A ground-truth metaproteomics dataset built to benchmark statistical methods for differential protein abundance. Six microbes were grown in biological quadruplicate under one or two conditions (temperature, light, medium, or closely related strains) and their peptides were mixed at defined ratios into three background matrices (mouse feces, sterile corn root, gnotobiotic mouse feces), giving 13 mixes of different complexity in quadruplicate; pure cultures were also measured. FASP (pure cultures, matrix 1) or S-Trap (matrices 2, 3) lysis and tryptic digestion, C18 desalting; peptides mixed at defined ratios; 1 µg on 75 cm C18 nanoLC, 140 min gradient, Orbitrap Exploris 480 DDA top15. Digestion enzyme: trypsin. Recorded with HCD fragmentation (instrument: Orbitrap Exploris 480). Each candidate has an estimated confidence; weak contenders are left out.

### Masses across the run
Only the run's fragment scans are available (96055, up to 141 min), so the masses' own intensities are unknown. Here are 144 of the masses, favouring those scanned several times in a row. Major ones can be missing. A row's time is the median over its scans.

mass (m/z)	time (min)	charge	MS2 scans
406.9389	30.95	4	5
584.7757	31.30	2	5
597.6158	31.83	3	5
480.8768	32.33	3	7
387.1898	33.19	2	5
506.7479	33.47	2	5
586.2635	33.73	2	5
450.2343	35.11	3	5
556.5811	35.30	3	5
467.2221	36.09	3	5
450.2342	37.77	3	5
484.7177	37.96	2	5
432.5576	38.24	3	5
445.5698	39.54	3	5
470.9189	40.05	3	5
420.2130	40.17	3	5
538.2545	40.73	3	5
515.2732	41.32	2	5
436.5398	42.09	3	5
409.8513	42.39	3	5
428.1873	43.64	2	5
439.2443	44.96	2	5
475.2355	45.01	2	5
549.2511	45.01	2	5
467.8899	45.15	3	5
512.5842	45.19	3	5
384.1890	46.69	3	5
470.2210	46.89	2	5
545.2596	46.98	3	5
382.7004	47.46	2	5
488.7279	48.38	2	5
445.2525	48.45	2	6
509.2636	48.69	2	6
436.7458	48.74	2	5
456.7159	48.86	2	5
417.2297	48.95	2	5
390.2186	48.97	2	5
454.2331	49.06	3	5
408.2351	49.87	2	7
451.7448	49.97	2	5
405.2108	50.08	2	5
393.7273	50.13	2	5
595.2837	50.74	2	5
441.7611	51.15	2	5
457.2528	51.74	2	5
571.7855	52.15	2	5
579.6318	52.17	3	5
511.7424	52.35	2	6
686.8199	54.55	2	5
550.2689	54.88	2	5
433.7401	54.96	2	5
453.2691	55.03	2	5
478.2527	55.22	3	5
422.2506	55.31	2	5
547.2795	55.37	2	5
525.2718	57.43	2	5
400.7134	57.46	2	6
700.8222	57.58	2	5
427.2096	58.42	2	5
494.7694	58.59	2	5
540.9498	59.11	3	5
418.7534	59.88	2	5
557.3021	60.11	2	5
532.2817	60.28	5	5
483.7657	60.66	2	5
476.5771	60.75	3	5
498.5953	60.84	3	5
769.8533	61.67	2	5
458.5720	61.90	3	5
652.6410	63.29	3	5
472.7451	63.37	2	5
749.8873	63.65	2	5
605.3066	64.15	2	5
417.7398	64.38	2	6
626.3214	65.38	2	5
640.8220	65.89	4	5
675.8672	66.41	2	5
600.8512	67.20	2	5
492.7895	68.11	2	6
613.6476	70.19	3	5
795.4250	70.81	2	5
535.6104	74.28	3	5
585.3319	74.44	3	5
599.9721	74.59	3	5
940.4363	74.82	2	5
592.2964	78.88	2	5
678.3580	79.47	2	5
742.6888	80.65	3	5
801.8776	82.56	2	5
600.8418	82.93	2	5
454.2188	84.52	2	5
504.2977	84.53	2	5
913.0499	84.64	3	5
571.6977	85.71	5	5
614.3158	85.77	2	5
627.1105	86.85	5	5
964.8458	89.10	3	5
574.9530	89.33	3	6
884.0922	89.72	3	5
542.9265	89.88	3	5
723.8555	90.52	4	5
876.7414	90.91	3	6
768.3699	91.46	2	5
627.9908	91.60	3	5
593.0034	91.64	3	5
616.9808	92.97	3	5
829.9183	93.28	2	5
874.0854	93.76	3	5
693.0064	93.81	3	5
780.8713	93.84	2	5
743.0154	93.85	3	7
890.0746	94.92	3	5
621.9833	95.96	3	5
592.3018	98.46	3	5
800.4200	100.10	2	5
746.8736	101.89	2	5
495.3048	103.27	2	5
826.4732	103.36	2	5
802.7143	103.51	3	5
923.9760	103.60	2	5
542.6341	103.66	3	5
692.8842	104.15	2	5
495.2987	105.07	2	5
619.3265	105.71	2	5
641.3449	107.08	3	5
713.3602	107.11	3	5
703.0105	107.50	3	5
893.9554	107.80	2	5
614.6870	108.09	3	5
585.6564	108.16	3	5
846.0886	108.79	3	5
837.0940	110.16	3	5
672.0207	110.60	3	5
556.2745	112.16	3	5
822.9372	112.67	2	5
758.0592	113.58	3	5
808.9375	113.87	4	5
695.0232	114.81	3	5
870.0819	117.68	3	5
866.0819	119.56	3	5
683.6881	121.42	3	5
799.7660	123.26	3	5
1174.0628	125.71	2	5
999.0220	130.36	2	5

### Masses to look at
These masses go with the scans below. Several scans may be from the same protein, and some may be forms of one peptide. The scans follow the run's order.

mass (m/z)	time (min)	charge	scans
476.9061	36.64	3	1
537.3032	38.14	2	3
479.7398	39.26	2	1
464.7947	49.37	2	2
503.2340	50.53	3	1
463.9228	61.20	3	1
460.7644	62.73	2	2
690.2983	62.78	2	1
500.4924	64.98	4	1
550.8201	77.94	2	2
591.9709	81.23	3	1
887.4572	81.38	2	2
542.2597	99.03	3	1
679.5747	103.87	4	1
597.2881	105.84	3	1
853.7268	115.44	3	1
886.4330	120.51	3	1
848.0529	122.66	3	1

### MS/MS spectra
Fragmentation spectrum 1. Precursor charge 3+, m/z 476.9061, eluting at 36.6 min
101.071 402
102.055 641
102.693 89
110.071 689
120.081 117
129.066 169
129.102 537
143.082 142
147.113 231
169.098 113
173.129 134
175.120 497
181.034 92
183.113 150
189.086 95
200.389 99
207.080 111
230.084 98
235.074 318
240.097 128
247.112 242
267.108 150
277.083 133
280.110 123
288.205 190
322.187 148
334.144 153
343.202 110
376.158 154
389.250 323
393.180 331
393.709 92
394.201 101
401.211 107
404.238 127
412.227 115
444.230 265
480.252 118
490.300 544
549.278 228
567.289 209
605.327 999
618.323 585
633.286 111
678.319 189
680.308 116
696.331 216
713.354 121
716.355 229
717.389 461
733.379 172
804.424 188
Rank 1: IAHSASEQDTTLR (0.99)
From: Probable MCP type chemoreceptor (mcpJ, Q1MKQ8, Rhizobium johnstonii)
Fragment ions: 605.33 y5, 110.07 H immonium, 102.06 E immonium, 490.30 y4, 175.12 y1, 101.07 Q immonium, 389.25 y3, 716.36 y6-NH3, 549.28 b6-H2O, 696.33 b7, 567.29 b6, 288.21 y2, 678.32 b7-H2O, 733.38 y6, 322.19 b3, 480.25 b5

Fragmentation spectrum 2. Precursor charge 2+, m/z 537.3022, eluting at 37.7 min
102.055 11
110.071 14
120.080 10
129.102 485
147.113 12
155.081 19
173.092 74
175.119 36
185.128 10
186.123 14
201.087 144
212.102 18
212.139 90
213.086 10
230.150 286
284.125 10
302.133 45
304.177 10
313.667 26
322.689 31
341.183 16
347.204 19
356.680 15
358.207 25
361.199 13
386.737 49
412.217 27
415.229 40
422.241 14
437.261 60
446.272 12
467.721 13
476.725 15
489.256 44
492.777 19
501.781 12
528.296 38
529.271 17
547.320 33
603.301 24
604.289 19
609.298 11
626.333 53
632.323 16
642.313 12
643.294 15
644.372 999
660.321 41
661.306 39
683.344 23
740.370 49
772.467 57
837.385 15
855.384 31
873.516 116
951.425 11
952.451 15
Rank 1: EATKAITPSR (0.65)
From: Glycosyl hydrolase 43 family protein (GAN91_00060, A0A6I0SV58, Bacteroides thetaiotaomicron), if the peptide is right
Fragment ions: 644.37 y6, 230.15 internal TK, 201.09 b2, 873.52 y8, 212.14 internal TK-H2O, 173.09 a2, 437.26 y8^2, 772.47 y7, 386.74 y7^2, 302.13 b3, 528.30 prec-H2O^2, 175.12 y1, 322.69 y6^2, 412.22 b4-H2O, 358.21 b7^2, 102.06 a1, 284.13 b3-H2O, 185.13 internal AI

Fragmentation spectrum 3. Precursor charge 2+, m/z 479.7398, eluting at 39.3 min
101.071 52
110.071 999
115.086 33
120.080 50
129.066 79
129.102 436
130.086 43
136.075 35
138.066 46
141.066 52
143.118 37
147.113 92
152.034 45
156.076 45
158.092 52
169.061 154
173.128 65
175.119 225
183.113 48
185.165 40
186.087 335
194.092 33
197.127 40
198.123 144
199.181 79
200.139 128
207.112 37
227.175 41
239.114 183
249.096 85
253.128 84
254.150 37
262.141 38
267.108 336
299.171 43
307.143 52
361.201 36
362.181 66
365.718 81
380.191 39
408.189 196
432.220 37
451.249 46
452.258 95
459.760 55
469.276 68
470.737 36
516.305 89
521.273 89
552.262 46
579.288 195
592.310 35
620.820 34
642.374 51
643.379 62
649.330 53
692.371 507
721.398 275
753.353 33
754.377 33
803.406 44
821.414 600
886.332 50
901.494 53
Rank 1: HEIFQER (0.99)
From: Lysophospholipase (RL4090, Q1MBV4, Rhizobium johnstonii)
Fragment ions: 110.07 H immonium, 821.41 y6, 692.37 y5, 267.11 b2, 175.12 y1, 579.29 y4, 239.11 a2, 249.10 b2-H2O, 362.18 b3-H2O, 101.07 Q immonium, 158.09 y1-NH3, 120.08 F immonium, 803.41 y6-H2O, 380.19 b3, 432.22 y3, 470.74 prec-H2O^2

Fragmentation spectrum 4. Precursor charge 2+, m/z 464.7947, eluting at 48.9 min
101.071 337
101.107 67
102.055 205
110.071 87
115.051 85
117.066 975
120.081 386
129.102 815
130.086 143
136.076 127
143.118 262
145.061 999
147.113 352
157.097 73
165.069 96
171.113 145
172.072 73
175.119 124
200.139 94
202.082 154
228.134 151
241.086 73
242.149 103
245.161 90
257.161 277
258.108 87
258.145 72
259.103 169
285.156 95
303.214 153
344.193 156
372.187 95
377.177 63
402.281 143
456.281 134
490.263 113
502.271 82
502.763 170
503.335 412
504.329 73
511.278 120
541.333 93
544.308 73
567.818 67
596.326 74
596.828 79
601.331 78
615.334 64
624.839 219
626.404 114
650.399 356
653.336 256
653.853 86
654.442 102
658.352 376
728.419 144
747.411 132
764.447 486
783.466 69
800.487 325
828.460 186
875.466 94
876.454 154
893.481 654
Rank 1: KGLEILQK (0.90)
From: Probable sugar-binding periplasmic protein (RL2796, Q1MFI8, Rhizobium johnstonii)
Fragment ions: 129.10 y1-H2O, 147.11 y1, 101.07 Q immonium, 800.49 y7, 257.16 y2-H2O, 102.06 E immonium, 130.09 y1-NH3, 456.28 prec-NH3^2, 541.33 b5, 258.15 y2-NH3, 783.47 y7-NH3, 101.11 a1
Another precursor seems to contribute: SGGGLQENFTVRK (3+), giving 145.06 b2, 202.08 b3, 259.10 b4, 303.21 y2, 372.19 b5, 402.28 y3, 650.40 y5, 764.45 y6, 893.48 y7

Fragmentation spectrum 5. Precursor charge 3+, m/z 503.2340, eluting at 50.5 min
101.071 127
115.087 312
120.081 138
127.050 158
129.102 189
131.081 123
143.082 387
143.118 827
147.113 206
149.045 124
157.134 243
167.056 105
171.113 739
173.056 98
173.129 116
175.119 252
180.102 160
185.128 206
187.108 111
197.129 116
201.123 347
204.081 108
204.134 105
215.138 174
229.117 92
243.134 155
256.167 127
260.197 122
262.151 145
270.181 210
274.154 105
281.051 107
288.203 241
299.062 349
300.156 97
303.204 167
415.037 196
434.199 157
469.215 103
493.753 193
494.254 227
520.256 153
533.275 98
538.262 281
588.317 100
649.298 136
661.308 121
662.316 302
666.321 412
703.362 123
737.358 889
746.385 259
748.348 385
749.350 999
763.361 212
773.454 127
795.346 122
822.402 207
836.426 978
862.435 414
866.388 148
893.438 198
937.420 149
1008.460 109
Rank 1: GDVDLAAANDC[+57.0215]MKK (0.90)
From: Probable sugar-binding periplasmic protein (RL2796, Q1MFI8, Rhizobium johnstonii)
Fragment ions: 147.11 y1, 129.10 y1-H2O, 937.42 y8, 866.39 y7, 795.35 y6, 1008.46 y9, 469.22 y8^2, 173.06 b2
Another precursor seems to contribute: AVVAQSFER (2+), giving 171.11 b2, 175.12 y1, 270.18 b3, 538.26 y4, 666.32 y5, 737.36 y6, 836.43 y7

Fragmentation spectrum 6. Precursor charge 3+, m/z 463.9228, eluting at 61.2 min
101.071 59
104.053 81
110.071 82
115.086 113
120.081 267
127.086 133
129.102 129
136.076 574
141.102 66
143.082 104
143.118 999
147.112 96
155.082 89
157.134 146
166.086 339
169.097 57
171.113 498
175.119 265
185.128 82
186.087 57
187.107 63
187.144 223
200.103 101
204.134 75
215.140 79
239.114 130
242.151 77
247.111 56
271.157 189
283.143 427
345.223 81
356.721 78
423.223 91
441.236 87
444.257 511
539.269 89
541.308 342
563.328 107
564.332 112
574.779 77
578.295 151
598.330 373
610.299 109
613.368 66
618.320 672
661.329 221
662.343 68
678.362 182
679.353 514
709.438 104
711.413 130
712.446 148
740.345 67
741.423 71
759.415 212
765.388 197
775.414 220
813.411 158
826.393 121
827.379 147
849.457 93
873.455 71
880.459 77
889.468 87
Rank 1: THPELTLGPPTAR (0.99)
From: Lysophospholipase (RL4090, Q1MBV4, Rhizobium johnstonii)
Fragment ions: 444.26 y4, 598.33 y6, 541.31 y5, 175.12 y1, 661.33 b6-H2O, 271.16 y5^2, 578.30 b5, 711.41 y7, 239.11 b2, 441.24 internal PELT, 110.07 H immonium

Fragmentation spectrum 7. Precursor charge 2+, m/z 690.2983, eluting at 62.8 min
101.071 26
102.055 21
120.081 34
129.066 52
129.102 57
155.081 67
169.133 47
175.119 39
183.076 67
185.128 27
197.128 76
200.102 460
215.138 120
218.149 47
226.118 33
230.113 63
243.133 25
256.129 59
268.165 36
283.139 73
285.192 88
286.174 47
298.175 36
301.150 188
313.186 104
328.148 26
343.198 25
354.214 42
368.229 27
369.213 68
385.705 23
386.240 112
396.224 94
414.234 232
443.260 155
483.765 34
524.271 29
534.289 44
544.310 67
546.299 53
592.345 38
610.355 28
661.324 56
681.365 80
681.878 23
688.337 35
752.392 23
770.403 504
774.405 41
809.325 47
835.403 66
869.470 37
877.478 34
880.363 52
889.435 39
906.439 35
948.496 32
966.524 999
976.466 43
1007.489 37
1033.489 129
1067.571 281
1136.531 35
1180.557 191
Rank 1: GDVDLAAANDC[+57.0215]MK (0.60)
From: Probable sugar-binding periplasmic protein (RL2796, Q1MFI8, Rhizobium johnstonii), if the peptide is right
Fragment ions: 129.10 y1-H2O, 880.36 y8, 809.33 y7
Another precursor seems to contribute: GAALTPVPETPQKA (2+), giving 129.07 b2, 200.10 b3, 218.15 y2, 313.19 b4, 414.23 b5, 443.26 y4, 544.31 y5, 610.36 b7, 770.40 y7, 869.47 y8, 966.52 y9, 1067.57 y10

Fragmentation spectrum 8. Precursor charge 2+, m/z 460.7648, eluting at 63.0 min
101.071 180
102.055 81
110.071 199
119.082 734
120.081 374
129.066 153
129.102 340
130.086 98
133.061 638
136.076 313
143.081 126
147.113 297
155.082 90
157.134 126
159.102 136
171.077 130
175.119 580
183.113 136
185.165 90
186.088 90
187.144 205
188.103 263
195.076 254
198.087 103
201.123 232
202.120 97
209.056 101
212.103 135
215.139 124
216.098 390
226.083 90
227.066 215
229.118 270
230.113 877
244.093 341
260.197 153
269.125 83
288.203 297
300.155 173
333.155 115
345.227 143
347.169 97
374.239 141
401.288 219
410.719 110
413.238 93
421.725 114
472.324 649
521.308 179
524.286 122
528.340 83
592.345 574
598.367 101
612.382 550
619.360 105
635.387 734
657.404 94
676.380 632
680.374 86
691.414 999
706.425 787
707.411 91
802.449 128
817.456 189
Rank 1: TQVAFNLK (0.99)
From: Probable sugar-binding periplasmic protein (RL2796, Q1MFI8, Rhizobium johnstonii)
Fragment ions: 691.41 y6, 230.11 b2, 592.35 y5, 120.08 F immonium, 129.10 y1-H2O, 147.11 y1, 101.07 Q immonium, 521.31 y4, 260.20 y2, 374.24 y3, 212.10 b2-H2O, 802.45 y7-NH3, 333.16 internal AFN, 130.09 y1-NH3, 202.12 a2

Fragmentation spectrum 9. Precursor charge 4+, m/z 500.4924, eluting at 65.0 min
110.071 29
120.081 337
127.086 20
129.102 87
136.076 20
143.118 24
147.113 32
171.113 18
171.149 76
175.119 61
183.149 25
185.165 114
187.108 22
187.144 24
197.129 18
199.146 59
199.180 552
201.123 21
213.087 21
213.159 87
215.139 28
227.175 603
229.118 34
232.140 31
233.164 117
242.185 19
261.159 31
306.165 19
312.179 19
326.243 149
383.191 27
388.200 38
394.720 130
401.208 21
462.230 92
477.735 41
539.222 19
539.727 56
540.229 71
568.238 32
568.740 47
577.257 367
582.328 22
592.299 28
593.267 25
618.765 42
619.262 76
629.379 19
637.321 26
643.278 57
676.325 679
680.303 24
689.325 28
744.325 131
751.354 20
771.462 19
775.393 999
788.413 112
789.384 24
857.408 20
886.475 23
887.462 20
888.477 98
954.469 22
Rank 1: LKEPNFSDNPLTSDEHR (0.90)
From: Lysophospholipase (RL4090, Q1MBV4, Rhizobium johnstonii)
Fragment ions: 120.08 F immonium, 744.33 y6, 175.12 y1, 643.28 y5, 477.74 y8^2, 110.07 H immonium, 582.33 b5, 954.47 y8, 857.41 y7, 312.18 y2, 539.22 y4-NH3, 242.19 b2
Another precursor seems to contribute: LLVVDTEGR (2+), giving 227.18 b2, 232.14 y2, 326.24 b3, 462.23 y4, 577.26 y5, 676.33 y6, 775.39 y7, 888.48 y8

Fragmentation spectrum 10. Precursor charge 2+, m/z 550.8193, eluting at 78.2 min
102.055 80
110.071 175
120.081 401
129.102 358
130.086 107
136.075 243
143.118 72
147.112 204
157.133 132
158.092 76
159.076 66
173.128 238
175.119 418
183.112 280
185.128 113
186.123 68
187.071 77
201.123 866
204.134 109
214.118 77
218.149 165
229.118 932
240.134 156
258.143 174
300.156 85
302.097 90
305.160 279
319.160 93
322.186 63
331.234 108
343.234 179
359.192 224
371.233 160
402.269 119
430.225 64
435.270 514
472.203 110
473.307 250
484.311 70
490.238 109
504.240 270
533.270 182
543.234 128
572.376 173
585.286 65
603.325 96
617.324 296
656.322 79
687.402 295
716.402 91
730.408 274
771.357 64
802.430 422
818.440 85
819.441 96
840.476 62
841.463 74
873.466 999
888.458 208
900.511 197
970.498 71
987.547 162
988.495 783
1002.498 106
Rank 1: LSAVATKEGPK (0.60)
From: Transmembrane protein (Rleg2_4154, A0ABF7QTA8, Rhizobium leguminosarum), if the peptide is right
Fragment ions: 201.12 b2, 129.10 y1-H2O, 183.11 b2-H2O, 730.41 y7, 173.13 a2, 147.11 y1, 900.51 y9, 343.23 a4, 987.55 y10, 371.23 b4, 130.09 y1-NH3, 102.06 E immonium, 430.23 y4
Another precursor seems to contribute: LDADDVAAIAK (2+), giving 218.15 y2, 229.12 b2, 300.16 b3, 331.23 y3, 402.27 y4, 473.31 y5, 572.38 y6, 687.40 y7, 802.43 y8, 873.47 y9, 988.50 y10

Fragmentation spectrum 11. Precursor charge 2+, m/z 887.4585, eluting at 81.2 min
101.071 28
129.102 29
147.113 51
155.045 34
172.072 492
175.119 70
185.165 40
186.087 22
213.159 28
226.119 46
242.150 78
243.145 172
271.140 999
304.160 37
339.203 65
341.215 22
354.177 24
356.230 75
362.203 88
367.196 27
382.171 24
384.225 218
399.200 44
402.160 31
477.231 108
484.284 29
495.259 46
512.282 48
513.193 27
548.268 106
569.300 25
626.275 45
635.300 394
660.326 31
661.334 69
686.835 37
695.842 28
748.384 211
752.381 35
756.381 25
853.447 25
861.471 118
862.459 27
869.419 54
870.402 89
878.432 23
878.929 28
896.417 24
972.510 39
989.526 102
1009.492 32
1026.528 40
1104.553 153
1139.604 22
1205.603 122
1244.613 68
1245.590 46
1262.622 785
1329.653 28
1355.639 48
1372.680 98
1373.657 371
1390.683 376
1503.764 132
Rank 1: GNVIQGTDQLLSADSQK (0.90)
From: Probable sugar-binding periplasmic protein (RL2796, Q1MFI8, Rhizobium johnstonii)
Fragment ions: 271.14 b3, 1262.62 y12, 172.07 b2, 635.30 y6, 1390.68 y13, 1373.66 y13-NH3, 384.23 b4, 748.38 y7, 243.15 a3, 1104.55 y10, 1503.76 y14, 1205.60 y11, 861.47 y8, 477.23 y4, 548.27 y5, 989.53 y9, 1372.68 y13-H2O, 362.20 y3, 242.15 internal IQ, 356.23 a4, 1244.61 y12-H2O, 147.11 y1, 512.28 b5, 1245.59 y12-NH3, 185.17 internal VI-CO, 1026.53 b10, 686.84 y13-H2O^2, 752.38 y14^2, 155.05 b2-NH3, 1009.49 b10-NH3, 402.16 internal QGTD, 484.28 a5, 129.10 y1-H2O, 213.16 internal VI, 101.07 Q immonium, 695.84 y13^2, 367.20 b4-NH3, 569.30 b6, 896.42 b9-NH3, 1139.60 b11, 186.09 internal QG

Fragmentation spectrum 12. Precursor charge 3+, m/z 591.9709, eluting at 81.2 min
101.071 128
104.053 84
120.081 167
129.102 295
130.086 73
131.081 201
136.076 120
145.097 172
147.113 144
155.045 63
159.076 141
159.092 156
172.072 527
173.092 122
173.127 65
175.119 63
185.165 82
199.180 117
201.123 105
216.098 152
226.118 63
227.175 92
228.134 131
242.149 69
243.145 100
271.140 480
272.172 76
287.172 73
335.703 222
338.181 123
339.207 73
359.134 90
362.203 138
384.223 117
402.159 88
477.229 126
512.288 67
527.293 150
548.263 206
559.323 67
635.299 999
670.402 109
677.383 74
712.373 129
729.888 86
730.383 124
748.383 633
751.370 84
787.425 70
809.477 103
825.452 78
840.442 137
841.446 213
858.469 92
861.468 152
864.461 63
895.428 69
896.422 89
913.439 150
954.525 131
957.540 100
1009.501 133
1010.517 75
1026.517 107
The same neutral mass as scan 11, in a different charge state and at about the same time. The peaks in common include scan 11's b10, y1, y3, y4, y5, y6, y7 and y8.
Rank 1: GNVIQGTDQLLSADSQK (0.99)
From: Probable sugar-binding periplasmic protein (RL2796, Q1MFI8, Rhizobium johnstonii)
Fragment ions: 635.30 y6, 748.38 y7, 172.07 b2, 271.14 b3, 129.10 y1-H2O, 548.26 y5, 131.08 internal GT-CO, 861.47 y8, 216.10 internal SQ, 913.44 b9, 147.11 y1, 159.08 internal GT, 362.20 y3, 1009.50 b10-NH3, 101.07 Q immonium, 477.23 y4, 173.09 y3-NH3^2, 199.18 internal LL-CO, 384.22 b4, 1026.52 b10, 201.12 internal LS, 243.15 a3, 227.18 internal LL, 402.16 internal QGTD, 130.09 y1-NH3, 242.15 internal IQ, 895.43 b9-H2O, 173.13 internal LS-CO, 155.05 b2-NH3

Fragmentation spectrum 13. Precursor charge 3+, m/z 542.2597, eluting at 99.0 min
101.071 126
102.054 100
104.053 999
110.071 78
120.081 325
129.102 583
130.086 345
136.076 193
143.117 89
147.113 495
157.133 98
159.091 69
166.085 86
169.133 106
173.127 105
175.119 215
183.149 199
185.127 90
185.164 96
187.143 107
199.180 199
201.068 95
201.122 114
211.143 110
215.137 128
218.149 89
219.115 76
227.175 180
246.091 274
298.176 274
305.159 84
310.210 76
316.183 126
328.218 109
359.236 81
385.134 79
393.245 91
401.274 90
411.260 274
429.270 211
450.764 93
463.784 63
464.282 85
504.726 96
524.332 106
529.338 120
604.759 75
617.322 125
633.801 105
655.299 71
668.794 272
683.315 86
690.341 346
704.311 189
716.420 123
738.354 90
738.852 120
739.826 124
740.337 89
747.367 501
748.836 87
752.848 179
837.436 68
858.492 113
Rank 1: unknown

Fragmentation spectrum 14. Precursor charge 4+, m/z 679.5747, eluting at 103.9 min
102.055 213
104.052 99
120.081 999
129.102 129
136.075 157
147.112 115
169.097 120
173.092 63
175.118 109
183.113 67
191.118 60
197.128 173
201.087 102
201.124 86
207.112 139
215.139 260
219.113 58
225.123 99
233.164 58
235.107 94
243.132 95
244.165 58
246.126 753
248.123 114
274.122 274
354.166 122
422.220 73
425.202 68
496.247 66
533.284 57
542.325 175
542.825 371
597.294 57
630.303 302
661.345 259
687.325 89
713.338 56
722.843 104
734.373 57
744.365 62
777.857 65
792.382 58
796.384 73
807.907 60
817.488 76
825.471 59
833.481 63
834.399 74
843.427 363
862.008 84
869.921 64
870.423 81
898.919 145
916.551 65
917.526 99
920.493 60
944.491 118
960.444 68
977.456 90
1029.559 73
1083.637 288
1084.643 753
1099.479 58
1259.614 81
Rank 1: QKEDLFSEFFANPSMTPEDAQKR (0.90)
From: Probable sugar-binding periplasmic protein (RL2796, Q1MFI8, Rhizobium johnstonii)
Fragment ions: 120.08 b2-H2O^2, 843.43 y7, 630.30 y11^2, 102.06 E immonium, 944.49 y8, 175.12 y1, 722.84 y13^2, 104.05 M immonium, 977.46 b8, 687.33 y12^2, 1259.61 y11, 870.42 y15^2 13C, 422.22 y7^2, 796.38 y14^2, 960.44 b8-NH3, 869.92 y15^2, 744.37 b6-NH3, 597.29 b5-NH3

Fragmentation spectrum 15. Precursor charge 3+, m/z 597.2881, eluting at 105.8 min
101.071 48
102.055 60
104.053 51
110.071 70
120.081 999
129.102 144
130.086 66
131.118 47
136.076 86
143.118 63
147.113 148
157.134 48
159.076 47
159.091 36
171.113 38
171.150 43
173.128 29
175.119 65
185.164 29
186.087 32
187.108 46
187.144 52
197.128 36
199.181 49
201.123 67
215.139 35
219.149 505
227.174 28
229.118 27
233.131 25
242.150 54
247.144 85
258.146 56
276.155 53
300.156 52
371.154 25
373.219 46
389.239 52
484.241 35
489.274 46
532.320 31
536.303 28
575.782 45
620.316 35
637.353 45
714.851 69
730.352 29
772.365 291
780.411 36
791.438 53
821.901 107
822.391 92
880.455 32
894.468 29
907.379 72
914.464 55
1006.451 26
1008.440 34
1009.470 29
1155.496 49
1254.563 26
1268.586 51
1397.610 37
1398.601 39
Rank 1: FVDYERDLDTFLEK (0.90)
From: Lysophospholipase (RL4090, Q1MBV4, Rhizobium johnstonii)
Fragment ions: 120.08 F immonium, 219.15 a2, 772.37 y12^2, 147.11 y1, 129.10 y1-H2O, 821.90 y13^2, 136.08 Y immonium, 247.14 b2, 714.85 y11^2, 201.12 internal DL-CO, 130.09 y1-NH3, 102.06 E immonium, 258.15 y2-H2O, 276.16 y2, 389.24 y3, 637.35 y5, 536.30 y4, 229.12 internal DL, 1254.56 b10

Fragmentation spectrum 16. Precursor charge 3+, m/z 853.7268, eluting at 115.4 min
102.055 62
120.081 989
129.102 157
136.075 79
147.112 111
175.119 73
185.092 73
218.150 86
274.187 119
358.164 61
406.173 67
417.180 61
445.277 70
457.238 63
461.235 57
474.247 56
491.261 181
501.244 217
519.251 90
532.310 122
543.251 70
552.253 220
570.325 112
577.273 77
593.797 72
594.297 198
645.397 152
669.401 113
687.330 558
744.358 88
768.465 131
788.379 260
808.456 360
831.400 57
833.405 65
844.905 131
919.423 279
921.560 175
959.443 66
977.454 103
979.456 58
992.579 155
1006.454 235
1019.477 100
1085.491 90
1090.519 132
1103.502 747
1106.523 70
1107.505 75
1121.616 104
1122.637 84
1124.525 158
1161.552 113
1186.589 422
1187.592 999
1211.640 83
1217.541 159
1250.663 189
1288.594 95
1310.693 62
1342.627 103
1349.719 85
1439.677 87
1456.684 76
Compared with scan 14, this peptide measures about 156.11 Da lighter. Shared peaks include scan 14's b8. Shifted by that mass, divided by the ion's charge: scan 14's y7 to 687.33 (y6 here), y8 to 788.38 (y7 here), y11 to 1103.50 (y10 here), y11^2 to 552.25 (y10^2 here).
Rank 1: QKEDLFSEFFANPSMTPEDAQK (0.99)
From: Probable sugar-binding periplasmic protein (RL2796, Q1MFI8, Rhizobium johnstonii)
Fragment ions: 120.08 b2-H2O^2, 1103.50 y10, 687.33 y6, 919.42 y8, 788.38 y7, 1006.45 y9, 552.25 y10^2, 1217.54 y11, 1124.53 b9, 129.10 y1-H2O, 147.11 y1, 977.45 b8, 1342.63 b11, 1288.59 y12, 1085.49 y10-H2O, 744.36 b6-NH3, 1456.68 b12, 1107.51 b19^2, 185.09 b3-NH3^2, 543.25 y10-H2O^2, 1106.52 b9-H2O, 959.44 b8-H2O, 102.06 E immonium, 417.18 internal PSMT, 461.24 y4, 831.40 b7-NH3
Another precursor seems to contribute: NKDVIVVGGGNSAVEEALYLSNIAK (3+), giving 218.15 y2, 445.28 y4, 457.24 b4, 532.31 y5, 570.33 b5, 645.40 y6, 768.47 b7, 808.46 y7, 992.58 y9, 1121.62 y10, 1211.64 b13, 1250.66 y11

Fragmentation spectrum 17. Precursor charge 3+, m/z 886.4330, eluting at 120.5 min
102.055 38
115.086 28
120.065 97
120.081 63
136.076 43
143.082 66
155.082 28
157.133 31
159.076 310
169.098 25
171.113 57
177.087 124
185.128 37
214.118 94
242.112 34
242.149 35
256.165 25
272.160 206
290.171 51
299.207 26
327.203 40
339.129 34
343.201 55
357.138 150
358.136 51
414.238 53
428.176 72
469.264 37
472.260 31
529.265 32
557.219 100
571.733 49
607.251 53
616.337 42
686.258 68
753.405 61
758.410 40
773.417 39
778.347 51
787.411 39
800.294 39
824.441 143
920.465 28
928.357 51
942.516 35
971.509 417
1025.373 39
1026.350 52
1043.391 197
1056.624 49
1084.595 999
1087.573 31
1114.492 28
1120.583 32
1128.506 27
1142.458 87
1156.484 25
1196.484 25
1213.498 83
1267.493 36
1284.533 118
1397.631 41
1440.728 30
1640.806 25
Rank 1: AAALAAFHAFIPGSDAEENQDVAALGT (0.99)
From: Lysophospholipase (RL4090, Q1MBV4, Rhizobium johnstonii)
Fragment ions: 1084.60 b11, 971.51 b10, 159.08 y2-H2O, 272.16 y3-H2O, 357.14 internal PGSD, 824.44 b9, 177.09 y2, 557.22 internal PGSDAE, 120.07 y1, 214.12 b3, 428.18 internal PGSDA, 143.08 b2, 120.08 F immonium, 753.41 b8, 171.11 internal VA, 343.20 y4-H2O, 414.24 y5-H2O, 290.17 y3, 358.14 internal NQD, 327.20 b4, 102.06 y1-H2O, 185.13 internal AL, 242.15 internal VAA, 242.11 internal PGS, 157.13 internal AL-CO, 1440.73 b15, 115.09 a2, 155.08 internal PG, 1128.51 y11-H2O, 299.21 a4, 256.17 internal AAL, 1640.81 b17

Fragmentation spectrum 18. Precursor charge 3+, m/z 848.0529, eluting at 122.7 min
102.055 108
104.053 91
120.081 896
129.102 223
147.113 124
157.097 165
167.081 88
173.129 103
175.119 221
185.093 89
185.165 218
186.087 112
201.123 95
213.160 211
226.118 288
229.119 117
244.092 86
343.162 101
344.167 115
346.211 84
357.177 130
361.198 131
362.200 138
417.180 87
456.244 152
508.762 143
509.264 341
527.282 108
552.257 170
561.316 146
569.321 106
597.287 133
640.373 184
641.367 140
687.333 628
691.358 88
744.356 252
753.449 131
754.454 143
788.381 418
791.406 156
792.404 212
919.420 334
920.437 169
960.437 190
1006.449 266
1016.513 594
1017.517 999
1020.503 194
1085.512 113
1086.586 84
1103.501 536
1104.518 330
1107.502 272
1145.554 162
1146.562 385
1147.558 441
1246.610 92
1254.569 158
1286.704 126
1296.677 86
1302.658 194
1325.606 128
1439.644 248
Compared with scan 16, the neutral mass is about 17.02 Da lighter. The peaks in common include that scan's y1, y6, y7, y8, y9, y10 and y10^2. Shifted by that mass: that scan's b8 to 960.44, b9 to 1107.50, b11 to 1325.61, b12 to 1439.64.
Rank 1: [-17.0265]-QKEDLFSEFFANPSMTPEDAQK (0.99)
From: Probable sugar-binding periplasmic protein (RL2796, Q1MFI8, Rhizobium johnstonii)
Fragment ions: 120.08 F immonium, 687.33 y6, 1103.50 y10, 788.38 y7, 919.42 y8, 1107.50 b9, 1006.45 y9, 744.36 b6, 1439.64 b12, 129.10 y1-H2O, 960.44 b8, 552.26 y10^2, 1254.57 b10, 597.29 b5, 1325.61 b11, 147.11 y1, 344.17 y6^2, 102.06 E immonium, 104.05 M immonium, 185.09 b3^2, 417.18 internal PSMT, 346.21 y3
Another precursor seems to contribute: VLDGAIALLDANAGVEPQTETVWR (3+), giving 175.12 y1, 213.16 b2, 361.20 y2, 456.24 b5, 561.32 y4, 753.45 b8, 791.41 y6, 1016.51 y8, 1145.55 y9

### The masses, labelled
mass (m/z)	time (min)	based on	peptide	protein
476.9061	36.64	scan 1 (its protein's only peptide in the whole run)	IAHSASEQDTTLR	mcpJ (rests on one peptide)
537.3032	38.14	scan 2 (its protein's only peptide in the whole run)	EATKAITPSR (uncertain)	Glycosyl hydrolase 43 family protein (A0A6I0SV58), if the peptide is right (rests on one peptide)
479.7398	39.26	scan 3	HEIFQER	Lysophospholipase (Q1MBV4)
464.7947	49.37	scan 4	KGLEILQK	Probable sugar-binding periplasmic protein (Q1MFI8)
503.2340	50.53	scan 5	GDVDLAAANDC[+57.0215]MKK	Probable sugar-binding periplasmic protein (Q1MFI8)
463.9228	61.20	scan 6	THPELTLGPPTAR	Lysophospholipase (Q1MBV4)
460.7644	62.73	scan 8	TQVAFNLK	Probable sugar-binding periplasmic protein (Q1MFI8)
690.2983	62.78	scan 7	GDVDLAAANDC[+57.0215]MK (uncertain)	Probable sugar-binding periplasmic protein (Q1MFI8), if the peptide is right
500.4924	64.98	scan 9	LKEPNFSDNPLTSDEHR	Lysophospholipase (Q1MBV4)
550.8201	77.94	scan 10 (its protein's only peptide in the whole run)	LSAVATKEGPK (uncertain)	Transmembrane protein (A0ABF7QTA8), if the peptide is right (rests on one peptide)
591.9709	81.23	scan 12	GNVIQGTDQLLSADSQK	Probable sugar-binding periplasmic protein (Q1MFI8)
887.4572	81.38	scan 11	GNVIQGTDQLLSADSQK	Probable sugar-binding periplasmic protein (Q1MFI8)
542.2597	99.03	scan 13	no label	-
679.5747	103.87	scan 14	QKEDLFSEFFANPSMTPEDAQKR	Probable sugar-binding periplasmic protein (Q1MFI8)
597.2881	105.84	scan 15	FVDYERDLDTFLEK	Lysophospholipase (Q1MBV4)
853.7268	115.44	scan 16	QKEDLFSEFFANPSMTPEDAQK	Probable sugar-binding periplasmic protein (Q1MFI8)
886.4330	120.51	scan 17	AAALAAFHAFIPGSDAEENQDVAALGT	Lysophospholipase (Q1MBV4)
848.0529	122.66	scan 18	[-17.0265]-QKEDLFSEFFANPSMTPEDAQK	Probable sugar-binding periplasmic protein (Q1MFI8)

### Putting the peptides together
- Scans 3, 6, 9, 15 and 17: 5 peptides of Lysophospholipase (RL4090, Q1MBV4, Rhizobium johnstonii). These scans cover residues 149-162, 238-254, 264-276, 337-343 and 348-374 of its 374 residues.
- Scans 4, 5, 8, 11, 12, 14, 16 and 18: 6 peptides of Probable sugar-binding periplasmic protein (RL2796, Q1MFI8, Rhizobium johnstonii). These scans cover residues 327-334 and 342-402 of its 411 residues. Scan 7 may belong here too.